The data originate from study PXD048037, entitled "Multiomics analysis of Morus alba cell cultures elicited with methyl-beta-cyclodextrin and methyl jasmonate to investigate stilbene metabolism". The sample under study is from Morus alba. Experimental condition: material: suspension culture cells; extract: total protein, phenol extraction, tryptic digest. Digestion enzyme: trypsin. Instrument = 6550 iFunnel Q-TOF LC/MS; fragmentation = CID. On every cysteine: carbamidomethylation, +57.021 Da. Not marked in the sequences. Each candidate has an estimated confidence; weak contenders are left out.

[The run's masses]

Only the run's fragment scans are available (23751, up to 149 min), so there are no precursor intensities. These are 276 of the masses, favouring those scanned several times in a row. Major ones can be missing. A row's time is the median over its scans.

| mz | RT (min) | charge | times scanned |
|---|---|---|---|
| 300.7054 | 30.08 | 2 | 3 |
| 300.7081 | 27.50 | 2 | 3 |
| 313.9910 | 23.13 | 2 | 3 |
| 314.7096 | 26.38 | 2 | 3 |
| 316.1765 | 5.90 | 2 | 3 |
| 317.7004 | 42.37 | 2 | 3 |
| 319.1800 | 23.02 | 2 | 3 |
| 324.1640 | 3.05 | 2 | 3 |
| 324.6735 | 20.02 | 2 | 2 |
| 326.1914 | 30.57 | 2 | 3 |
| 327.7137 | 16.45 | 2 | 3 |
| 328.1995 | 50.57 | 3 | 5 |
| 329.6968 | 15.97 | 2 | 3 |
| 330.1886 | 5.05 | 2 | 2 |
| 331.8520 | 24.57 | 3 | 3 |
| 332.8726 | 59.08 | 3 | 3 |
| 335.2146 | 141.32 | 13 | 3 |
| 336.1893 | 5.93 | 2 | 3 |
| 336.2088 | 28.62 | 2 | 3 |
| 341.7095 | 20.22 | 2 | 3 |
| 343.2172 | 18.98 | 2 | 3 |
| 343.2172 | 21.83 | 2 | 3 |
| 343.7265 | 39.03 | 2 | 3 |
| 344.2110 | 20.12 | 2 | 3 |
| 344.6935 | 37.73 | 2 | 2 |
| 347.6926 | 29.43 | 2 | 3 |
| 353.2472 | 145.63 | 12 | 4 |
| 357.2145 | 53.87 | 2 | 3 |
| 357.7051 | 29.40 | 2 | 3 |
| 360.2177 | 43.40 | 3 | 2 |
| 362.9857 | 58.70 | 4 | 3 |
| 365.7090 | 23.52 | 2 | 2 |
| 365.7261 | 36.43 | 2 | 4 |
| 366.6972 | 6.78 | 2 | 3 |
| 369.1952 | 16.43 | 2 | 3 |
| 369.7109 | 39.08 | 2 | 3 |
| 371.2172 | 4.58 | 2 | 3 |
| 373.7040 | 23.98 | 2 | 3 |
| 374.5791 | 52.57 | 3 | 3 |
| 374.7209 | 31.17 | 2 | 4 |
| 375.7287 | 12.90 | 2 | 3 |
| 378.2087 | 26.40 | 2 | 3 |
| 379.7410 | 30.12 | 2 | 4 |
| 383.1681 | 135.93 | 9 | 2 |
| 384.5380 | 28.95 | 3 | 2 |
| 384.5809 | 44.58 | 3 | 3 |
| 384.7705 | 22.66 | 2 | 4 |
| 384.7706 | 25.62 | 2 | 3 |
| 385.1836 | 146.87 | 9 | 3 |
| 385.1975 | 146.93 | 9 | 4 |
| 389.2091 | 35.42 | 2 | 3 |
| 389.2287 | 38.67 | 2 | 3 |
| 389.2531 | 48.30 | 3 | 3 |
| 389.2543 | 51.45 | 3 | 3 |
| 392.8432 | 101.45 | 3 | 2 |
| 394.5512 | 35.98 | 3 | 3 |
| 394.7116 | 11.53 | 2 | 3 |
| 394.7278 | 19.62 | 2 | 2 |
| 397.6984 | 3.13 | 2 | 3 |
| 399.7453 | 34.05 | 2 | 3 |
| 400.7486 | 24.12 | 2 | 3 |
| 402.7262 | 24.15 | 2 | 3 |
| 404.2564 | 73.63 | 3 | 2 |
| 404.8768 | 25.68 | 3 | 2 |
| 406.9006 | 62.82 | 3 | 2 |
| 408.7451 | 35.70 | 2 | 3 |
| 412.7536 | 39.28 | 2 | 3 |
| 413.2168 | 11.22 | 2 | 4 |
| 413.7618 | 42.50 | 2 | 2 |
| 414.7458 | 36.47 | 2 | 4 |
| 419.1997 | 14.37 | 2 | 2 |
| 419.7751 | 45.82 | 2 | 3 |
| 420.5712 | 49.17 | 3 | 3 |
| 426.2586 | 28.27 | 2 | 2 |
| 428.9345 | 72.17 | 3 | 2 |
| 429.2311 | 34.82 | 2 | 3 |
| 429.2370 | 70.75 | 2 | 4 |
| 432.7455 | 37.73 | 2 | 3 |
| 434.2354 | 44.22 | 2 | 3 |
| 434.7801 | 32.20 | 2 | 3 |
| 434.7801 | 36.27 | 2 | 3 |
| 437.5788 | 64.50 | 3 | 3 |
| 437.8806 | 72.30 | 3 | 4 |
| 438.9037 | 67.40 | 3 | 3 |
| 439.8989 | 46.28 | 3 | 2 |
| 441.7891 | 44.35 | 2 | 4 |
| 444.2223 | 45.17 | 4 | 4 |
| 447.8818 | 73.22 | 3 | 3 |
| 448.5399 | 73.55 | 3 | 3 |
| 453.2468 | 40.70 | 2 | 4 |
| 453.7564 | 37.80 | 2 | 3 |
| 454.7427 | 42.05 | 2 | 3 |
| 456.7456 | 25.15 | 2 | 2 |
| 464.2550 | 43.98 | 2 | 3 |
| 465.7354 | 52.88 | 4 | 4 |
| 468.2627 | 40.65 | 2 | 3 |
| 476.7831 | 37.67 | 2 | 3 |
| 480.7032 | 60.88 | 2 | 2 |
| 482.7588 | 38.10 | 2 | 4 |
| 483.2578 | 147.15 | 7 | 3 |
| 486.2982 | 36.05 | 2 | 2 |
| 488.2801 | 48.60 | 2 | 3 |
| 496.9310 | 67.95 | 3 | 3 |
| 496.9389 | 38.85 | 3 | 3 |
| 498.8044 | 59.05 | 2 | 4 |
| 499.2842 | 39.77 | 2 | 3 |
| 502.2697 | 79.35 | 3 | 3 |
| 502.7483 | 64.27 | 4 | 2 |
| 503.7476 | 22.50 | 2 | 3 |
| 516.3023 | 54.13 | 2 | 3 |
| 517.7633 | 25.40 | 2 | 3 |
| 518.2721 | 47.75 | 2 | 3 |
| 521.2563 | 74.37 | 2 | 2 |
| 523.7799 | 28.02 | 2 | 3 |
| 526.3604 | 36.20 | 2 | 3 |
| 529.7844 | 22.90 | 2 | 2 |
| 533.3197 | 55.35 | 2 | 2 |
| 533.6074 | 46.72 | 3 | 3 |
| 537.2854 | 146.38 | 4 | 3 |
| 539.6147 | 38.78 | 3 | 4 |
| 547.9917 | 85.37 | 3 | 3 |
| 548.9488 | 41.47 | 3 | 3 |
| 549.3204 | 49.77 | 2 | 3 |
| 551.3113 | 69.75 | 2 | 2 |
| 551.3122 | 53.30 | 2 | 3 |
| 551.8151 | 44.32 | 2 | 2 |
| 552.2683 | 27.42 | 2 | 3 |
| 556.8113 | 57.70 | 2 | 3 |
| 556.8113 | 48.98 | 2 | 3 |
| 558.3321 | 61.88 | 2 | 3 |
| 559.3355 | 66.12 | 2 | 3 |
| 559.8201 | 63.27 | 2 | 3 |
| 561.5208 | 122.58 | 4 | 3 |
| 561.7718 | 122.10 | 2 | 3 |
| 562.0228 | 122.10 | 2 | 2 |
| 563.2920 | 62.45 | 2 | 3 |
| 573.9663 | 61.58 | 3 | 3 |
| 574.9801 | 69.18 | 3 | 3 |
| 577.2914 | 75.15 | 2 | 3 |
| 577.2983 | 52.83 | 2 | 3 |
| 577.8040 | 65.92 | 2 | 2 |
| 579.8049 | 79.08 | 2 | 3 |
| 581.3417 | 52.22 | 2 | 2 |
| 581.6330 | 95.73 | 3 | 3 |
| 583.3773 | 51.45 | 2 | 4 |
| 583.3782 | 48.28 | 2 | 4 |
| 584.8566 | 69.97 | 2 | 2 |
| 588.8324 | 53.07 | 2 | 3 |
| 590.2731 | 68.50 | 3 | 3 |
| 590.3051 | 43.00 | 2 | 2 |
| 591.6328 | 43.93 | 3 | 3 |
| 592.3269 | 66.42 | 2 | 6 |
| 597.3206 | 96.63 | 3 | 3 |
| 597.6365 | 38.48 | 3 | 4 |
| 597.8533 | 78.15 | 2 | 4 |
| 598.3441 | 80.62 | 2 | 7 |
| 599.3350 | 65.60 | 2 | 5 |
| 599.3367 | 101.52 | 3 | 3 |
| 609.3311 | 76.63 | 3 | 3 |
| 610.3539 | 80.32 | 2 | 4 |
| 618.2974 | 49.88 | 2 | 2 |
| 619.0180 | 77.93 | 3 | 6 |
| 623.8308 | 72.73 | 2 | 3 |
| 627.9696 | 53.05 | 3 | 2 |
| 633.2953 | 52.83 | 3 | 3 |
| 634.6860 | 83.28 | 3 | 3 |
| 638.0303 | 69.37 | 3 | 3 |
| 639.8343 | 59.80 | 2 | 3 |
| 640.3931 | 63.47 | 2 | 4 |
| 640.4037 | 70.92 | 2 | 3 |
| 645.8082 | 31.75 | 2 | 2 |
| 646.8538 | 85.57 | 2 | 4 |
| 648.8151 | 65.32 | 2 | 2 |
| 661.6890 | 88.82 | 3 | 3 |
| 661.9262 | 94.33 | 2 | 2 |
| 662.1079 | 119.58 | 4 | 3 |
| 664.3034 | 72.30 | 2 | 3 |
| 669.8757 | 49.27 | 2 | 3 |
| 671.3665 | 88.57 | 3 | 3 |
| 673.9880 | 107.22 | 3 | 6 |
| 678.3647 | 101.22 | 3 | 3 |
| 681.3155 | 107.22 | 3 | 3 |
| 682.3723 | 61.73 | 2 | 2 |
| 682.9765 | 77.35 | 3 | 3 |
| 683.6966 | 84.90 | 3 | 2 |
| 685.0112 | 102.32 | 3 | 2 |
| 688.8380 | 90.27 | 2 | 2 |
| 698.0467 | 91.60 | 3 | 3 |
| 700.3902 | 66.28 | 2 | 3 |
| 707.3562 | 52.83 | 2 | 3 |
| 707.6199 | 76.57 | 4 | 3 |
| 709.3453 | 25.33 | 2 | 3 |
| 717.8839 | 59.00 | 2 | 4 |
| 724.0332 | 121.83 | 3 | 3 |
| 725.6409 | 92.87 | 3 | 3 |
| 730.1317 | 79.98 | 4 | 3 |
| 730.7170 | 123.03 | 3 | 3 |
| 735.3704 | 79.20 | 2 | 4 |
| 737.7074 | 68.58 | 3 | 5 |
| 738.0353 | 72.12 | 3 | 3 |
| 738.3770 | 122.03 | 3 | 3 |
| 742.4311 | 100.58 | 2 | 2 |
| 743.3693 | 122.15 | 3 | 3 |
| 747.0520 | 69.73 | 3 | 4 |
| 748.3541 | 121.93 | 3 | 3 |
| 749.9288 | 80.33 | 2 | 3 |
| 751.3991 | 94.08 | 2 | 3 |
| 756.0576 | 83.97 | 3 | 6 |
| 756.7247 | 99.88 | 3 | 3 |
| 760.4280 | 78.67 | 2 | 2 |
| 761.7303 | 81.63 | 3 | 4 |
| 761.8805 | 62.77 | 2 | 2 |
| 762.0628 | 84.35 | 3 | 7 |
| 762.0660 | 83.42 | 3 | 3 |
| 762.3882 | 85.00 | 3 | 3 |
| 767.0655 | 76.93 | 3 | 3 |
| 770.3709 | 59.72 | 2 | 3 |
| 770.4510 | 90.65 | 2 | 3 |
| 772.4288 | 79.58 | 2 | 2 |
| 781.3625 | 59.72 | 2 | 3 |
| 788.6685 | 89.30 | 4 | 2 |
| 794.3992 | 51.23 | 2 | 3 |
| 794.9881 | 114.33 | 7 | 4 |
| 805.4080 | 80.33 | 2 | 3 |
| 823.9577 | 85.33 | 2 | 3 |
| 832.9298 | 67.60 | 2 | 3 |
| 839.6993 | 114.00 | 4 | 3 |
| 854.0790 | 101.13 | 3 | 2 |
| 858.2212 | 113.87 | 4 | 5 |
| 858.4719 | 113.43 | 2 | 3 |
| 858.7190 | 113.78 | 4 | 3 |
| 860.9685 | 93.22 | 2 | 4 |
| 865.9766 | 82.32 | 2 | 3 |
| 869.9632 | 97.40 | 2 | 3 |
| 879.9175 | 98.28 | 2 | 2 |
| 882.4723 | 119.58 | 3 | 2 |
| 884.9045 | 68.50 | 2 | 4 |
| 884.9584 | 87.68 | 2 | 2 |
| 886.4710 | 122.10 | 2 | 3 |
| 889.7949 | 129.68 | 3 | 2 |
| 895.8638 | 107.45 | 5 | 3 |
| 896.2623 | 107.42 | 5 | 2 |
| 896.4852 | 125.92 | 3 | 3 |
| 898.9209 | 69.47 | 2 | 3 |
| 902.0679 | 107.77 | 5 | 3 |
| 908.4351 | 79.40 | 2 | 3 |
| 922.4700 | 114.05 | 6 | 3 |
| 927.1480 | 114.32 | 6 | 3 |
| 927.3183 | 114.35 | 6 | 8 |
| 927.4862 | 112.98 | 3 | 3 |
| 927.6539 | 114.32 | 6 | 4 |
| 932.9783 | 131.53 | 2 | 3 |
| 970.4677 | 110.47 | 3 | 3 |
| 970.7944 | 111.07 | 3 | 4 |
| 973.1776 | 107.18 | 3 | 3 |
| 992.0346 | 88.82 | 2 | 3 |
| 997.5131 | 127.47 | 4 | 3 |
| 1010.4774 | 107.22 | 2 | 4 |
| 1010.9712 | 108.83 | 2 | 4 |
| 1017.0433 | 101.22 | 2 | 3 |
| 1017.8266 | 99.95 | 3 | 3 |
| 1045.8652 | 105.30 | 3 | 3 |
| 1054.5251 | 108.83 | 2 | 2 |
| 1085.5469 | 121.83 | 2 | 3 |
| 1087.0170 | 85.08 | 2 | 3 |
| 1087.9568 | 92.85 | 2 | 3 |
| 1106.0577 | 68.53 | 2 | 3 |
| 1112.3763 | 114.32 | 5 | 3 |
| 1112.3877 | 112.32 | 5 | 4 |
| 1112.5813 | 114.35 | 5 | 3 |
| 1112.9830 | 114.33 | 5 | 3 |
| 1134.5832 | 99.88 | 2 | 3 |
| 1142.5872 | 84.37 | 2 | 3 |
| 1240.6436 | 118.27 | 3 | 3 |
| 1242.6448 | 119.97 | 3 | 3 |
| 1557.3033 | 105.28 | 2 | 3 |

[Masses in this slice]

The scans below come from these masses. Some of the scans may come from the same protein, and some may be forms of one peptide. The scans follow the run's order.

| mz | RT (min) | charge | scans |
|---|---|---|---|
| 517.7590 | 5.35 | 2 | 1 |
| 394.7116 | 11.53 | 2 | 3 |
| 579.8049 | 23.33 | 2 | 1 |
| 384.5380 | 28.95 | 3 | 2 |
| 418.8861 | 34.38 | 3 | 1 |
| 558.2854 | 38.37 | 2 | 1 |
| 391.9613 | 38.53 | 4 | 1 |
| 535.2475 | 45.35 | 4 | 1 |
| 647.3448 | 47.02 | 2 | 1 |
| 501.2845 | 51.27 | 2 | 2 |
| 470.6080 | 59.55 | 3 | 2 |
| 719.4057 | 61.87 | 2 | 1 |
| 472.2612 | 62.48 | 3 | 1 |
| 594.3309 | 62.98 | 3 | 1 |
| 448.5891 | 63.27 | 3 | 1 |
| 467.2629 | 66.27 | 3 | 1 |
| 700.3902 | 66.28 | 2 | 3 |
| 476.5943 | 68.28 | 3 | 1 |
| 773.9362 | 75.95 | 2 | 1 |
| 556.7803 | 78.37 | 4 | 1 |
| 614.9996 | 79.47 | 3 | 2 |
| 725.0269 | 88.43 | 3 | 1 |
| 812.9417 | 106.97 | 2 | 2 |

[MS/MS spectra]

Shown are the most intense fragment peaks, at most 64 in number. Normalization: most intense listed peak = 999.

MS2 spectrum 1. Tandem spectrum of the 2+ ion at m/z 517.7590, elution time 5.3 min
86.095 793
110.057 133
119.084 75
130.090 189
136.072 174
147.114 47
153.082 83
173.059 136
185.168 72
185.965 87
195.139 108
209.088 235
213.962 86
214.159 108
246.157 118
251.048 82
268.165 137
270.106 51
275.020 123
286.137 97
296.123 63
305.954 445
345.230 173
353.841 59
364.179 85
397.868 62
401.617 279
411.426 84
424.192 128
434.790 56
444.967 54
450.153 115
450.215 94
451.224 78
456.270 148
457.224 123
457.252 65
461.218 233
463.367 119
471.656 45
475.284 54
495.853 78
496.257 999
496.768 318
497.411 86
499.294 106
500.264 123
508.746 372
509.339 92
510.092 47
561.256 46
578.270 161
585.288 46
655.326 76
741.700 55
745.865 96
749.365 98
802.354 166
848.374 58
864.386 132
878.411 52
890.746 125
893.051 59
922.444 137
Suggested sequence: LGDK[Carbamyl]QSESK (prob. 0.55)
Ion assignments: y1 at 147.114, y4 at 450.215, y5 at 578.270, y6 at 749.365, y7 at 864.386, y8^2 at 461.218, b3 at 286.137, b5 at 585.288, y5-17 at 561.256, y7-17^2 at 424.192, precursor-18^2 at 508.746, Imm-L/I at 86.095

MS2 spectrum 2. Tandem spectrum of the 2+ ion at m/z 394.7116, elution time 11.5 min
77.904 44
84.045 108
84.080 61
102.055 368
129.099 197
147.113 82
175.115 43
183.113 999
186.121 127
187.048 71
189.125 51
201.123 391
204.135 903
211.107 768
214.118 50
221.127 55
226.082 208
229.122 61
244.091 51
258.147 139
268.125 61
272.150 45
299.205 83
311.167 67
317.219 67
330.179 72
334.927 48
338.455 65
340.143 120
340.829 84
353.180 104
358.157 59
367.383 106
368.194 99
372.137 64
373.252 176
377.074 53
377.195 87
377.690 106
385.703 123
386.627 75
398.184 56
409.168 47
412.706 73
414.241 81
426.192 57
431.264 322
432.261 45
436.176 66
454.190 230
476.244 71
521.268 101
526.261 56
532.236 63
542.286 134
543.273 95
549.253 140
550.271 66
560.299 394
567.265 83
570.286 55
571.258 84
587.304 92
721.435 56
Suggested sequence: VEENIGK (prob. 0.95)
Ion assignments: y1 at 147.113, y2 at 204.135, y3 at 317.219, y4 at 431.264, y5 at 560.299, b2 at 229.122, b3 at 358.157, y3-18 at 299.205, y4-17 at 414.241, y5-18 at 542.286, y5-17 at 543.273, b2-18 at 211.107, b4-18 at 454.190, a2 at 201.123, precursor-18^2 at 385.703, Imm-E-18 at 84.045, Imm-K-17 at 84.080, Imm-E at 102.055

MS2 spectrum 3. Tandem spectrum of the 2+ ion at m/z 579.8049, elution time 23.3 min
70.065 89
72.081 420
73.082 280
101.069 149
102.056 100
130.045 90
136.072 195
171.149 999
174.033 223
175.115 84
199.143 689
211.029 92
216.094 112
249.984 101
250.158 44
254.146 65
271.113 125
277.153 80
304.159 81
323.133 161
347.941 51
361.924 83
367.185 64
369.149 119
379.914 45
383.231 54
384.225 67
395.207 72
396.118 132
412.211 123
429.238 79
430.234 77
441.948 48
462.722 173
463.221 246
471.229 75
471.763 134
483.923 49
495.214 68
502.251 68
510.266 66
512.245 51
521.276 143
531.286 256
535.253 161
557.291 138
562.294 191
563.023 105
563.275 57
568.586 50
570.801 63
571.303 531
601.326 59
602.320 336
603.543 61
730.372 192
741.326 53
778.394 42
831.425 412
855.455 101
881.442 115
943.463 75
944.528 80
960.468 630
Suggested sequence: VVETQANLER (prob. 0.90)
Ion assignments: y1 at 175.115, y2 at 304.159, y4 at 531.286, y5 at 602.320, y6 at 730.372, y7 at 831.425, y8 at 960.468, b2 at 199.143, b4 at 429.238, b5 at 557.291, b8 at 855.455, y9-18^2 at 521.276, a2 at 171.149, precursor-18^2 at 570.801, precursor-17^2 at 571.303, Imm-V at 72.081, Imm-Q at 101.069, Imm-E at 102.056

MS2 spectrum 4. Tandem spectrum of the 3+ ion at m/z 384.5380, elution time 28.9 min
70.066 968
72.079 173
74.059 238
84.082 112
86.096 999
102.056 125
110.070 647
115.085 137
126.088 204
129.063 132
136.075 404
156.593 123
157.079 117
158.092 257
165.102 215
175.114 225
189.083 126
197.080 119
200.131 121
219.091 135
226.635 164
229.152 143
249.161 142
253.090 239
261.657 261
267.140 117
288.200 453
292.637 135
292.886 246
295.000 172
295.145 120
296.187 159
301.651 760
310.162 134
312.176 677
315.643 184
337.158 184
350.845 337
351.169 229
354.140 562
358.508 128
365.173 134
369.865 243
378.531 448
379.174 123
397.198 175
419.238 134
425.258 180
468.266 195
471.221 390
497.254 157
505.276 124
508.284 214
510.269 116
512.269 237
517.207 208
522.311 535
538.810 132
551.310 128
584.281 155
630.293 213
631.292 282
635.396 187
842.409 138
Suggested sequence: TDHYLPIHR (prob. 0.99)
Ion assignments: y2 at 312.176, y2^2 at 156.593, y3 at 425.258, y4 at 522.311, y4^2 at 261.657, y5 at 635.396, y7^2 at 468.266, b3 at 354.140, b4 at 517.207, b5 at 630.293, b5^2 at 315.643, y1-17 at 158.092, a1 at 74.059, a2 at 189.083, precursor-18^3 at 378.531, internal-DH at 253.090, Imm-P at 70.066, Imm-L/I at 86.096, Imm-H at 110.070, Imm-Y at 136.075

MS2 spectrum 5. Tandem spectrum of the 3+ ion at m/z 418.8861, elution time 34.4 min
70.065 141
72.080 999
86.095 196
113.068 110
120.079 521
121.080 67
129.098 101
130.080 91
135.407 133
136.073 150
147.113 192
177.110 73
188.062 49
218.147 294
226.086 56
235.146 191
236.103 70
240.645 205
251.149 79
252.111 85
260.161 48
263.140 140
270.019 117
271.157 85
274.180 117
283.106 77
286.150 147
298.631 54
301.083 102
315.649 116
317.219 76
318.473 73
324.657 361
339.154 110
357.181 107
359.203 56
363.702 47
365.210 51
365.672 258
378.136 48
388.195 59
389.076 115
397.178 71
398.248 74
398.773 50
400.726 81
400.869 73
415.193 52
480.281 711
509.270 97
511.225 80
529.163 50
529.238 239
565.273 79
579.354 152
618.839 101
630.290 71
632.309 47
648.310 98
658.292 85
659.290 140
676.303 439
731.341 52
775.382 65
Suggested sequence: ERENFVYVAK (prob. 0.99)
Ion assignments: y1 at 147.113, y2 at 218.147, y3 at 317.219, y4 at 480.281, y4^2 at 240.645, y5 at 579.354, b2 at 286.150, b3 at 415.193, b4 at 529.238, b5 at 676.303, b6 at 775.382, b6^2 at 388.195, b3-18 at 397.178, b4-18 at 511.225, b5-18 at 658.292, b5-17 at 659.290, a5 at 648.310, internal-VY-28 at 235.146, internal-VY at 263.140, Imm-V at 72.080, Imm-F at 120.079

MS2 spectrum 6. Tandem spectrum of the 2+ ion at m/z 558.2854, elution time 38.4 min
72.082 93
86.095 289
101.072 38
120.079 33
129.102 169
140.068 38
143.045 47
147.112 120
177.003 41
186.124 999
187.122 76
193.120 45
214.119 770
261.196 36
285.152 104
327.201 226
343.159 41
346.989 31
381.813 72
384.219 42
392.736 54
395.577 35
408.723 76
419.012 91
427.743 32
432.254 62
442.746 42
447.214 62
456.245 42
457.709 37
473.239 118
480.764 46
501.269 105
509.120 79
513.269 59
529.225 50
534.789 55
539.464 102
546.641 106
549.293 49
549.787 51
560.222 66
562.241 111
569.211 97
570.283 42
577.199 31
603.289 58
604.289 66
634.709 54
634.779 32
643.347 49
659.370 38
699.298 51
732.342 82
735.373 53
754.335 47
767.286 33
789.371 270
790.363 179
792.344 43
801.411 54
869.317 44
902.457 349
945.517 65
Suggested sequence: NVLGGLDNEGK (prob. 0.99)
Ion assignments: y1 at 147.112, y4 at 447.214, y5 at 562.241, y7 at 732.342, y8 at 789.371, y9 at 902.457, y10^2 at 501.269, b2 at 214.119, b3 at 327.201, b4 at 384.219, y1-18 at 129.102, a2 at 186.124, precursor-18^2 at 549.293, internal-LDN at 343.159, Imm-V at 72.082, Imm-L/I at 86.095

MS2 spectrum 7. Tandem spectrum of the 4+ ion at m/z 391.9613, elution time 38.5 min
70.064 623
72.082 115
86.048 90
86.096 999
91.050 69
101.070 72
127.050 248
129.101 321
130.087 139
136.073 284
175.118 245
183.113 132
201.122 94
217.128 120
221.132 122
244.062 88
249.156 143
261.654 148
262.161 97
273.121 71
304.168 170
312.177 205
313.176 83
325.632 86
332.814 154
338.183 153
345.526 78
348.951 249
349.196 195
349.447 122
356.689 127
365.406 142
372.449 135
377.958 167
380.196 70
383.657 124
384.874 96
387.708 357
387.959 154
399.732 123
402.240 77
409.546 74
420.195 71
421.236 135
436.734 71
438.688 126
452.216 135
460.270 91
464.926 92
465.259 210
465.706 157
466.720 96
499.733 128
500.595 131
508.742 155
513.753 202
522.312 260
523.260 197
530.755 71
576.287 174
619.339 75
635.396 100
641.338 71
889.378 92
Compared with scan 4, the neutral mass is about 413.22 Da heavier. Shared peaks include scan 4's y2, y4 and y5.
Suggested sequence: GDLKTDHYLPIHR (prob. 0.99)
Ion assignments: y1 at 175.118, y2 at 312.177, y4 at 522.312, y5 at 635.396, y6^2 at 399.732, y11^3 at 464.926, Imm-P at 70.064, Imm-L/I at 86.096, Imm-Y at 136.073

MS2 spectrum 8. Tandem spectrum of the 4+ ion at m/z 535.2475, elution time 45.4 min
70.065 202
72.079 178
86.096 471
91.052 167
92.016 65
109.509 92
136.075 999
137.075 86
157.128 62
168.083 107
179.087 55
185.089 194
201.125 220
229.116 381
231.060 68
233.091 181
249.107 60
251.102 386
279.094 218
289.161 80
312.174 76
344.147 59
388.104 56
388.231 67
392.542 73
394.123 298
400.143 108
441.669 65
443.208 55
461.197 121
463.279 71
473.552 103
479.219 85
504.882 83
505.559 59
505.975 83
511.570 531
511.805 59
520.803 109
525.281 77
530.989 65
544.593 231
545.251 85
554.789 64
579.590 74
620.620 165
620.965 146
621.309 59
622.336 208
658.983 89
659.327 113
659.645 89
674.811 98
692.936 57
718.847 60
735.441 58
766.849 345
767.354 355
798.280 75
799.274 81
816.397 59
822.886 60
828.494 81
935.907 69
Suggested sequence: no reliable match

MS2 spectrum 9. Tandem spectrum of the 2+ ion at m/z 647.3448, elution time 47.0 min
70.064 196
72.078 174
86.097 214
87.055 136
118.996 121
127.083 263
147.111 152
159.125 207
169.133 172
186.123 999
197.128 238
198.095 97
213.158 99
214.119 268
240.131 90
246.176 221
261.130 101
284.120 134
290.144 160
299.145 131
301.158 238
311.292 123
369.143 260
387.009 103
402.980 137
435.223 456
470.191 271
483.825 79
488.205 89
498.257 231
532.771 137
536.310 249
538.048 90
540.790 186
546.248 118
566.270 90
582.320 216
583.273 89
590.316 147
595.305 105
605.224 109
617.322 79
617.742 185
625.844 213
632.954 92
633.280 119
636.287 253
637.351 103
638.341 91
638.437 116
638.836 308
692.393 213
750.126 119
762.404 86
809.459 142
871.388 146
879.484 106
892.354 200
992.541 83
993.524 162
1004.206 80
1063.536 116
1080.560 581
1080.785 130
Suggested sequence: NVSNAK[Carbamyl]TFLEK (prob. 0.80)
Ion assignments: y1 at 147.111, y4 at 536.310, y5 at 637.351, y7 at 879.484, y8 at 993.524, y9 at 1080.560, y9^2 at 540.790, y10^2 at 590.316, b2 at 214.119, y9-17 at 1063.536, b3-17 at 284.120, a1 at 87.055, a2 at 186.123, precursor-18^2 at 638.341, Imm-V at 72.078, Imm-L/I at 86.097

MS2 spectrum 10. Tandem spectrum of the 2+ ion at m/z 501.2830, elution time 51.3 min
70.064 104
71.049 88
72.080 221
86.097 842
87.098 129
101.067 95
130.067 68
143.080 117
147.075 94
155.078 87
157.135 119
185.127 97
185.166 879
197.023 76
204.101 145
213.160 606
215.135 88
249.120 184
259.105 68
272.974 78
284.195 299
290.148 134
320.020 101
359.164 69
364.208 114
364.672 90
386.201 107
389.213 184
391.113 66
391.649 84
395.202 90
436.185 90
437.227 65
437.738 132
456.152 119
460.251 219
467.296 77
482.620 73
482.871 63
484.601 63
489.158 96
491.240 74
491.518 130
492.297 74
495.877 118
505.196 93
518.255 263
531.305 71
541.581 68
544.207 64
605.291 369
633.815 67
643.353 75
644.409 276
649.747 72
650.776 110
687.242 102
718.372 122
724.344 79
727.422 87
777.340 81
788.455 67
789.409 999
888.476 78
Suggested sequence: IVAISLDDR (prob. 0.99)
Ion assignments: y2 at 290.148, y4 at 518.255, y5 at 605.291, y6 at 718.372, y7 at 789.409, y7^2 at 395.202, y8 at 888.476, b2 at 213.160, b3 at 284.195, y7-18^2 at 386.201, a2 at 185.166, internal-AI-28 at 157.135, internal-AI at 185.127, Imm-V at 72.080, Imm-L/I at 86.097

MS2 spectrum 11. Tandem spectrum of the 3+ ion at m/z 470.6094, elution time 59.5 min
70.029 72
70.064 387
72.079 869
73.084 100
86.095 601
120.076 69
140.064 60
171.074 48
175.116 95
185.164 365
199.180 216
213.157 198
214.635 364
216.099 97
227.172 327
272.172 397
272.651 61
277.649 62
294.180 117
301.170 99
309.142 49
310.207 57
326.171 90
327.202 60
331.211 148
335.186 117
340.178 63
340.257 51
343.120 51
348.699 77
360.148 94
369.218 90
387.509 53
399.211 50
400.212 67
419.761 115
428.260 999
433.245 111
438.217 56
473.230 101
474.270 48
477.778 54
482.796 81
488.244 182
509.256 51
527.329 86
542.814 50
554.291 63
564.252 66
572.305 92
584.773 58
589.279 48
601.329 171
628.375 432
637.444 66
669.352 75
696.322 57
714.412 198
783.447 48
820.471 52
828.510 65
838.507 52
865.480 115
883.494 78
Suggested sequence: VLNTGSPITVPVGR (prob. 0.99)
Ion assignments: y1 at 175.116, y3 at 331.211, y4 at 428.260, y4^2 at 214.635, y5 at 527.329, y6 at 628.375, y8 at 838.507, y8^2 at 419.761, b2 at 213.157, b3 at 327.202, b6 at 572.305, b7 at 669.352, b9 at 883.494, b6-18 at 554.291, b9-18 at 865.480, a2 at 185.164, internal-NT at 216.099, internal-NTGS at 360.148, Imm-P at 70.064, Imm-V at 72.079, Imm-L/I at 86.095, Imm-V 13C at 73.084
Looks chimeric with: LLILTDPR/2 at m/z 470.80, with y2 at 272.172, b3 at 340.257, y4 at 488.244, y5 at 601.329, y6 at 714.412

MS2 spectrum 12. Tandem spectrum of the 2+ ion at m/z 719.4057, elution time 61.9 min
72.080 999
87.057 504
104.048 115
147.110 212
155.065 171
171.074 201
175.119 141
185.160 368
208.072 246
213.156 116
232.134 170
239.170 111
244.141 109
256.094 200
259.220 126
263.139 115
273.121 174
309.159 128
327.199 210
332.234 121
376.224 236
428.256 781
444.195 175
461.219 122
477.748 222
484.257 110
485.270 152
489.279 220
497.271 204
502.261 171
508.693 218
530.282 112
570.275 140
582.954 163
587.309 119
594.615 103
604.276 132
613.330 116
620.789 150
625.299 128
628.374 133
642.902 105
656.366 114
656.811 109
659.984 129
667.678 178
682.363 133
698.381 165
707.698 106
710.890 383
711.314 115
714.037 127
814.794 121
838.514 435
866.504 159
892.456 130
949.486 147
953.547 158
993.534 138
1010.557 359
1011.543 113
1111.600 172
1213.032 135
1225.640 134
Compared with scan 11, this peptide measures about 27.99 Da heavier. Recurring here: that scan's b2, b3, y1, y6 and y8.
Suggested sequence: VLNTGS[Formyl]PITVPVGR (prob. 0.85); alternatively VLNTGSPIT[Formyl]VPVGR (prob. 0.05)
The peaks do not settle the modification site.
Ion assignments for the first candidate: y1 at 175.119, y6 at 628.374, y8 at 838.514, y9 at 953.547, y11 at 1111.600, y12 at 1225.640, y12^2 at 613.330, b2 at 213.156, b3 at 327.199, b4 at 428.256, b5 at 485.270, b10 at 1010.557, y10-17^2 at 497.271, b10-17 at 993.534, precursor-17^2 at 710.890, internal-NTG at 273.121, Imm-V at 72.080

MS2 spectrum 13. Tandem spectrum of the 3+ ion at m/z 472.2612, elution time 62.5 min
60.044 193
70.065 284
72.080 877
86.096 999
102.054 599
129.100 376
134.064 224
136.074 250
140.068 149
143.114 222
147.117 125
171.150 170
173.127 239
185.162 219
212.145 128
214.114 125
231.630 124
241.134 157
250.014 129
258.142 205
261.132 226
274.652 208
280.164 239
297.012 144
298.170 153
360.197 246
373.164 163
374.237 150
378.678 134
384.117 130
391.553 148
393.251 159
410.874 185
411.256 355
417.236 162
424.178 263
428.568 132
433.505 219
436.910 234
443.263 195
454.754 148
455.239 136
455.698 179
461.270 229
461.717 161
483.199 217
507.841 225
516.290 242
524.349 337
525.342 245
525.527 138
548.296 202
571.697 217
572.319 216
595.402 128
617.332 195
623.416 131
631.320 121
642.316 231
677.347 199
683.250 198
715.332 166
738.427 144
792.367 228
Suggested sequence: LPSILVDESSVQK (prob. 0.90)
Ion assignments: y3 at 374.237, y4 at 461.270, y5 at 548.296, y5^2 at 274.652, y6 at 677.347, y7 at 792.367, b3 at 298.170, b4 at 411.256, b5 at 524.349, b6 at 623.416, b7 at 738.427, y1-18 at 129.100, y2-17 at 258.142, y4-18 at 443.263, b3-18 at 280.164, b4-18 at 393.251, Imm-S at 60.044, Imm-P at 70.065, Imm-V at 72.080, Imm-L/I at 86.096, Imm-E at 102.054

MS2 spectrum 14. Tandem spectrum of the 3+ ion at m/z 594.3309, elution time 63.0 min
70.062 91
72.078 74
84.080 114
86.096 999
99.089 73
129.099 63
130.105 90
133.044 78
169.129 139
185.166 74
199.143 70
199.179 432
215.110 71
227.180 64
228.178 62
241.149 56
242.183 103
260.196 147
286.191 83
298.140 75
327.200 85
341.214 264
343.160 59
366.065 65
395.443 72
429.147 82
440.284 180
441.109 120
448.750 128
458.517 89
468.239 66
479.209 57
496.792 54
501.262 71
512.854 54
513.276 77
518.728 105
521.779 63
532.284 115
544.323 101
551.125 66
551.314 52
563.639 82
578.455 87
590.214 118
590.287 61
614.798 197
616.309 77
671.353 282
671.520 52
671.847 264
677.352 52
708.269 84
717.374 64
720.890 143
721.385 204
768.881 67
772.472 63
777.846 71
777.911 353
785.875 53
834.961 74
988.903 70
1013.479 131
Suggested sequence: unidentified

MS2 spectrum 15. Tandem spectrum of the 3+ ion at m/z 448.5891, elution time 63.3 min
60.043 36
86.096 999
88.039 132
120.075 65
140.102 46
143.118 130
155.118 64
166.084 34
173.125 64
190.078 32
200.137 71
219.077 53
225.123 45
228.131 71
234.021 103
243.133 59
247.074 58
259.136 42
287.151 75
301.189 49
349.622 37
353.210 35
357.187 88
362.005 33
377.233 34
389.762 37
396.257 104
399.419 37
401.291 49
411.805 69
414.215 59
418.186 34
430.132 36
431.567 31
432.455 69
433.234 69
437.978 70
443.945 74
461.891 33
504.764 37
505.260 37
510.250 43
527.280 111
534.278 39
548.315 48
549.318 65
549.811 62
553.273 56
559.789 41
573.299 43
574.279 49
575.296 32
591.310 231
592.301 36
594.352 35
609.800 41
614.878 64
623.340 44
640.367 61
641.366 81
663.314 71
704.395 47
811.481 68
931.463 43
Suggested sequence: NIEIGIIGTDKK[Carbamyl] (prob. 0.70); alternatively NIEIGIIGTDK[Carbamyl]K (prob. 0.20)
The peaks do not settle the modification site.
Ion assignments for the first candidate: y3 at 433.234, y4 at 534.278, y5 at 591.310, y6 at 704.395, b2 at 228.131, b5 at 527.280, b6 at 640.367, y2-17 at 301.189, y4-17^2 at 259.136, y5-18 at 573.299, y5-17 at 574.279, y5-18^2 at 287.151, y10-18^2 at 549.811, b5-17 at 510.250, b6-17 at 623.340, a2 at 200.137, internal-IE-18 at 225.123, internal-IE at 243.133, Imm-L/I at 86.096, Imm-D at 88.039

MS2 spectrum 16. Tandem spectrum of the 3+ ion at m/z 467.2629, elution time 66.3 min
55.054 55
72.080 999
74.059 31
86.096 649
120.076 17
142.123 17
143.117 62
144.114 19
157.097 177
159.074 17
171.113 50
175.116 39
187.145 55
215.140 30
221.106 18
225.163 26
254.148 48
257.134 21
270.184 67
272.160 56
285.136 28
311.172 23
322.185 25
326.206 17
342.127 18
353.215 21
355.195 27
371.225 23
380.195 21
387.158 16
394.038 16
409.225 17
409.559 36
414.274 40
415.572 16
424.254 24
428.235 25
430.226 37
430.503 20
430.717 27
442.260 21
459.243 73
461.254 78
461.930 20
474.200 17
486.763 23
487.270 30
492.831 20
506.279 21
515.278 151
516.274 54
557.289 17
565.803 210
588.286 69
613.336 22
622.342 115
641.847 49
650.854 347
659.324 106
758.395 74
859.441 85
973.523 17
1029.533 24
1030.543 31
Suggested sequence: VGLTGLTVAEHFR (prob. 0.99)
Ion assignments: y1 at 175.116, y2 at 322.185, y3 at 459.243, y4 at 588.286, y5 at 659.324, y6 at 758.395, y7 at 859.441, y7^2 at 430.226, y8^2 at 486.763, y9 at 1029.533, y9^2 at 515.278, y10^2 at 565.803, y11^2 at 622.342, y12^2 at 650.854, b2 at 157.097, b3 at 270.184, b4 at 371.225, b12^2 at 613.336, y9-18^2 at 506.279, y10-17^2 at 557.289, y12-18^2 at 641.847, b4-18 at 353.215, precursor-18^3 at 461.254, internal-GL-28 at 143.117, internal-GL at 171.113, internal-LT-28 at 187.145, internal-LT at 215.140, internal-GLT-18 at 254.148, internal-GLT at 272.160, internal-HF at 285.136, Imm-V at 72.080, Imm-T at 74.059, Imm-L/I at 86.096, y9 13C at 1030.543

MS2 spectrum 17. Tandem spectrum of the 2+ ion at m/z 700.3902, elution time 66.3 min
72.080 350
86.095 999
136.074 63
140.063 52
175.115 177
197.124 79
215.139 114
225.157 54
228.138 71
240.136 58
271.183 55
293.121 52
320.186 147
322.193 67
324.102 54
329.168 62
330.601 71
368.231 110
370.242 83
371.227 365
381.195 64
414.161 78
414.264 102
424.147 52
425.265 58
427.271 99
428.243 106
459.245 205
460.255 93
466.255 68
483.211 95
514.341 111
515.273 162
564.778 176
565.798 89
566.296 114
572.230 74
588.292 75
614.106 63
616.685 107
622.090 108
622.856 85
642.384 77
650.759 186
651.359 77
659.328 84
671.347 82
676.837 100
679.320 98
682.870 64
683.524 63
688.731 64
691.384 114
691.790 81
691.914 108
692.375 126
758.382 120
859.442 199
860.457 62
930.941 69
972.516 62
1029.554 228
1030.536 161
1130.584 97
The same neutral mass as scan 16, in a different charge state and at about the same time. Recurring here: scan 16's y3, y4, y5, y6, y7, y9, y9^2 and y10^2.
Suggested sequence: VGLTGLTVAEHFR (prob. 0.99)
Ion assignments: y2 at 322.193, y3 at 459.245, y4 at 588.292, y5 at 659.328, y6 at 758.382, y7 at 859.442, y8 at 972.516, y9 at 1029.554, y9^2 at 515.273, y10 at 1130.584, y10^2 at 565.798, b4 at 371.227, b5 at 428.243, b7 at 642.384, precursor-18^2 at 691.384, internal-LT at 215.139, Imm-V at 72.080, Imm-L/I at 86.095, y10^2 13C at 566.296

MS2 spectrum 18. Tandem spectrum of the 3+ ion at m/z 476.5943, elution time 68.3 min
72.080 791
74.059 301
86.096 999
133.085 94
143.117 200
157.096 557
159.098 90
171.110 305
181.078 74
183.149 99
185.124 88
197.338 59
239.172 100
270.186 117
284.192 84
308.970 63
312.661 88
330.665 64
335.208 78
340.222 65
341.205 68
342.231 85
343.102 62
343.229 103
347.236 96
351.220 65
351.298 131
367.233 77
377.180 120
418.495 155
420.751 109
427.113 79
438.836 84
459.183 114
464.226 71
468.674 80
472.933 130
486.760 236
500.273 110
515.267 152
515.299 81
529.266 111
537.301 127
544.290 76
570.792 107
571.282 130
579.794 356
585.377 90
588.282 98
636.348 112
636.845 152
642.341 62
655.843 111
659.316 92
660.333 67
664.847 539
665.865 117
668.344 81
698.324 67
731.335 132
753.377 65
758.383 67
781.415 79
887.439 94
Against scan 16, the neutral mass is about 27.99 Da heavier. Recurring here: that scan's b2, b3, y4, y5, y6, y8^2 and y9^2. Shifted by that mass, divided by the ion's charge: that scan's y10^2 to 579.794, y11^2 to 636.348, y12^2 to 664.847.
Suggested sequence: VGLT[Formyl]GLTVAEHFR (prob. 0.70); alternatively VGLTGLT[Formyl]VAEHFR (prob. 0.20)
The peaks do not settle the modification site.
Ion assignments for the first candidate: y4 at 588.282, y5 at 659.316, y6 at 758.383, y8^2 at 486.760, y9^2 at 515.267, y10^2 at 579.794, y11^2 at 636.348, y12^2 at 664.847, b2 at 157.096, b3 at 270.186, y10-18^2 at 570.792, y10-17^2 at 571.282, y12-18^2 at 655.843, internal-GL-28 at 143.117, internal-GL at 171.110, Imm-V at 72.080, Imm-T at 74.059, Imm-L/I at 86.096, y11^2 13C at 636.845

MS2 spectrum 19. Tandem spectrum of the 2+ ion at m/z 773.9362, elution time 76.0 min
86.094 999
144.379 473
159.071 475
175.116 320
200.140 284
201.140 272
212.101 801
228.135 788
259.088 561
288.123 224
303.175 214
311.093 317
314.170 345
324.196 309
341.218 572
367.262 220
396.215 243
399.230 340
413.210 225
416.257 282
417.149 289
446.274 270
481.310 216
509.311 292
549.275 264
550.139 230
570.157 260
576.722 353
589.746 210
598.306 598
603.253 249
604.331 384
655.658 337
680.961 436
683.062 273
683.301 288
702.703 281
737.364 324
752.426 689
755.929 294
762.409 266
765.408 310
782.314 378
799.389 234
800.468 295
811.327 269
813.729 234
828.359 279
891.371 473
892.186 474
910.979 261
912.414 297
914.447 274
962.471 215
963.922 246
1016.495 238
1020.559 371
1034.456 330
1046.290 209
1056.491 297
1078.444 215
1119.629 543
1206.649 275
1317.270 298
Suggested sequence: NLLSVGYK[Carbamyl]NVIGAR (prob. 0.90)
Ion assignments: y1 at 175.116, y3 at 303.175, y4 at 416.257, y7 at 800.468, y9 at 1020.559, y10 at 1119.629, y11 at 1206.649, b2 at 228.135, b3 at 341.218, y4-17 at 399.230, b3-17 at 324.196, b5-18 at 509.311, a2 at 200.140, precursor-17^2 at 765.408, Imm-L/I at 86.094

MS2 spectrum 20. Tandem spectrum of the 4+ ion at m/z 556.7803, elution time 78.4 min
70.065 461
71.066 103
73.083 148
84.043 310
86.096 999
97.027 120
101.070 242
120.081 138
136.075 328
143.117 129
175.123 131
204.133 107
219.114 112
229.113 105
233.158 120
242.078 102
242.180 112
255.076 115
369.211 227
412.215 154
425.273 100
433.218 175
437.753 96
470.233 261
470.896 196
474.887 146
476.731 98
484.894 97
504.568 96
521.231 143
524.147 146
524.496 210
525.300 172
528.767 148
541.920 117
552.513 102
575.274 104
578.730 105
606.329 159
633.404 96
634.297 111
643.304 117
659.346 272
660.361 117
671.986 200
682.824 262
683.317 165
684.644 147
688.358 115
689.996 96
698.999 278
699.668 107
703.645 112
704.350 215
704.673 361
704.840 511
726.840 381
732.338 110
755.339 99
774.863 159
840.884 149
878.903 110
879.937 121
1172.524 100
Suggested sequence: IPSAVGYQPTLATDLGGLQER with a potassium ion in place of a proton (+37.956 Da) (unlocalised) (prob. 0.40)
Ion assignments: y6 at 659.346, y13^2 at 704.840, y16^2 at 878.903, b4 at 369.211, b6 at 525.300, b7 at 688.358, precursor-17^4 at 552.513, internal-PSAVG at 412.215, Imm-P at 70.065, Imm-E-18 at 84.043, Imm-L/I at 86.096, Imm-Q at 101.070, Imm-Y at 136.075

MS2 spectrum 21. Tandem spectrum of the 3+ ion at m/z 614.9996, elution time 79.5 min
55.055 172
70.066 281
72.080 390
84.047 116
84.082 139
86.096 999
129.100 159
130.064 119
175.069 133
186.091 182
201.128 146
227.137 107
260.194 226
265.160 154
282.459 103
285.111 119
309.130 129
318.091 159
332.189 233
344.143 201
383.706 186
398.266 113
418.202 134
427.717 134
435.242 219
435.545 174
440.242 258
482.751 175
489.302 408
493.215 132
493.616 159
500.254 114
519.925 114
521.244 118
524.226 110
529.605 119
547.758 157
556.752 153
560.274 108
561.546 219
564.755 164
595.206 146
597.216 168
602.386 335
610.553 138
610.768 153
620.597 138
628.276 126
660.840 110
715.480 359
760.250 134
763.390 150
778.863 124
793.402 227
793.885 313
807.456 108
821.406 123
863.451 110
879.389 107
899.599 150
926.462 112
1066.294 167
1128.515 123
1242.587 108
Suggested sequence: DDLRLPTDDSLLTQIK (prob. 0.99)
Ion assignments: y2 at 260.194, y4 at 489.302, y5 at 602.386, y6 at 715.480, b3 at 344.143, b4 at 500.254, b8 at 926.462, b9^2 at 521.244, b10 at 1128.515, b10^2 at 564.755, internal-DDS at 318.091, Imm-P at 70.066, Imm-L/I at 86.096

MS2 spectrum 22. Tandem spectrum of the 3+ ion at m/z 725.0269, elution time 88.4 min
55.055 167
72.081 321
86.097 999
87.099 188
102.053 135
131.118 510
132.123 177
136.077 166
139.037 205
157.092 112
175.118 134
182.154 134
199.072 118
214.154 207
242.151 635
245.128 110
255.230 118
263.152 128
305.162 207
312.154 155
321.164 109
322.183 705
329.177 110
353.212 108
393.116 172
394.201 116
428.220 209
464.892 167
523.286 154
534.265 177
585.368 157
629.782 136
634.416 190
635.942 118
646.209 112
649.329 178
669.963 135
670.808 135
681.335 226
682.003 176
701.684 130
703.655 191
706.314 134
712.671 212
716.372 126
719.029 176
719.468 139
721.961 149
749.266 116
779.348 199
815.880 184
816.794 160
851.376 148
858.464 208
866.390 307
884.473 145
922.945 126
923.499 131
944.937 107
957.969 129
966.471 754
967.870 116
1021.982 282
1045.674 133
Suggested sequence: no peptide assigned

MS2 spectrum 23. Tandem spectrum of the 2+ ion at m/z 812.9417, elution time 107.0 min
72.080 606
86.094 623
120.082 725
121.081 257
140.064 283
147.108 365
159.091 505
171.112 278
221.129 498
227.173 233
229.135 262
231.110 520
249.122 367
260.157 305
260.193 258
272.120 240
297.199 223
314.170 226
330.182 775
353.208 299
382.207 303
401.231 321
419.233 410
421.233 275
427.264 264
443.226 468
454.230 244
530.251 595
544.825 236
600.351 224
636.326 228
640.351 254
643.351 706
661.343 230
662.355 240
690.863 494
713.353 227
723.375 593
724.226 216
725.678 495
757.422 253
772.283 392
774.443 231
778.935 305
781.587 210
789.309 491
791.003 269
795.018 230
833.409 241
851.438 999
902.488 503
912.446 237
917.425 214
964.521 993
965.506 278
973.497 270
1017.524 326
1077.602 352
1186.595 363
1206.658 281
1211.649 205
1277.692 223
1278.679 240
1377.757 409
Suggested sequence: FTVAELIQGGYWLK (prob. 0.99)
Ion assignments: y2 at 260.193, y6 at 723.375, y7 at 851.438, y8 at 964.521, y9 at 1077.602, y10 at 1206.658, y11 at 1277.692, b2 at 249.122, b4 at 419.233, b6 at 661.343, b7 at 774.443, b8 at 902.488, b2-18 at 231.110, b3-18 at 330.182, b5-18 at 530.251, b6-18 at 643.351, a2 at 221.129, internal-VA at 171.112, internal-LI at 227.173, internal-AEL at 314.170, Imm-V at 72.080, Imm-L/I at 86.094, Imm-F at 120.082, Imm-W at 159.091

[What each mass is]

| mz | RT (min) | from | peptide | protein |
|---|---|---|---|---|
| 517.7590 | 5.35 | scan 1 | LGDK[Carbamyl]QSESK (uncertain) | ATP synthase subunit beta (W9R2H6), if the peptide is right |
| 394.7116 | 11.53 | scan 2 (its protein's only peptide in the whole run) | VEENIGK | GTD-binding domain-containing protein (W9RSD9) (rests on one peptide) |
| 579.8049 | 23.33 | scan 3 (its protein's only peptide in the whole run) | VVETQANLER | Nuclear pore glycoprotein p62 (W9QHK9) (rests on one peptide) |
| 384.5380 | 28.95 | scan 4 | TDHYLPIHR | ATP synthase subunit beta (W9R2H6) |
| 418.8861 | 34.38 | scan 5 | ERENFVYVAK | 14-3-3-like protein B (W9S924) |
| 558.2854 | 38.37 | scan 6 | NVLGGLDNEGK | Proteasome subunit beta (W9QSD8) |
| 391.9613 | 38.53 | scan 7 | GDLKTDHYLPIHR | ATP synthase subunit beta (W9R2H6) |
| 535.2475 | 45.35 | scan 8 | unassigned | - |
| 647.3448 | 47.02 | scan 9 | NVSNAK[Carbamyl]TFLEK (uncertain) | Proteasome subunit alpha type (W9R4F2), if the peptide is right |
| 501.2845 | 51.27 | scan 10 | IVAISLDDR | inorganic diphosphatase (W9QRG5) |
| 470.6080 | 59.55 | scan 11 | VLNTGSPITVPVGR | ATP synthase subunit beta (W9R2H6) |
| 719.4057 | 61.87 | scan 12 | VLNTGS[Formyl]PITVPVGR (site uncertain) | ATP synthase subunit beta (W9R2H6) |
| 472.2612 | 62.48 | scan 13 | LPSILVDESSVQK | Proteasome subunit alpha type (W9R4F2) |
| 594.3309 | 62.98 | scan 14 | unassigned | - |
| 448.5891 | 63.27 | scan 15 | NIEIGIIGTDKK[Carbamyl] (site uncertain) | Proteasome subunit alpha type (W9R4F2) |
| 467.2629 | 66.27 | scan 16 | VGLTGLTVAEHFR | ATP synthase subunit beta (W9R2H6) |
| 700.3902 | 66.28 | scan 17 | VGLTGLTVAEHFR | ATP synthase subunit beta (W9R2H6) |
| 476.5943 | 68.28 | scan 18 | VGLT[Formyl]GLTVAEHFR (site uncertain) | ATP synthase subunit beta (W9R2H6) |
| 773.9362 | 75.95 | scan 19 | NLLSVGYK[Carbamyl]NVIGAR | 14-3-3-like protein B (W9S924) |
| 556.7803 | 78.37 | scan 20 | IPSAVGYQPTLATDLGGLQER with a potassium ion in place of a proton (+37.956 Da); the site is not settled (only a guess) | ATP synthase subunit beta (W9R2H6), if the peptide is right |
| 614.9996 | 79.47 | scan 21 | DDLRLPTDDSLLTQIK | Eukaryotic translation initiation factor 5A (W9S2P4) |
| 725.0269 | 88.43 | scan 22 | unassigned | - |
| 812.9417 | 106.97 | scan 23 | FTVAELIQGGYWLK | Pectinesterase (W9S4J9) |

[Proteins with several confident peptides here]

- Scans 4, 7, 11, 12, 16, 17 and 18: 4 peptides of ATP synthase subunit beta (L484_025862, W9R2H6, Morus notabilis). These scans cover residues 149-162, 180-192 and 308-320 of its 555 residues. Scans 1 and 20 may belong here too.
- Scans 5 and 19: 2 peptides of 14-3-3-like protein B (L484_005788, W9S924, Morus notabilis). These scans cover residues 47-56 and 87-100 of its 380 residues.
- Scans 13 and 15: 2 peptides of Proteasome subunit alpha type (L484_009634, W9R4F2, Morus notabilis). These scans cover residues 52-64 and 207-218 of its 238 residues. Scan 9 may belong here too.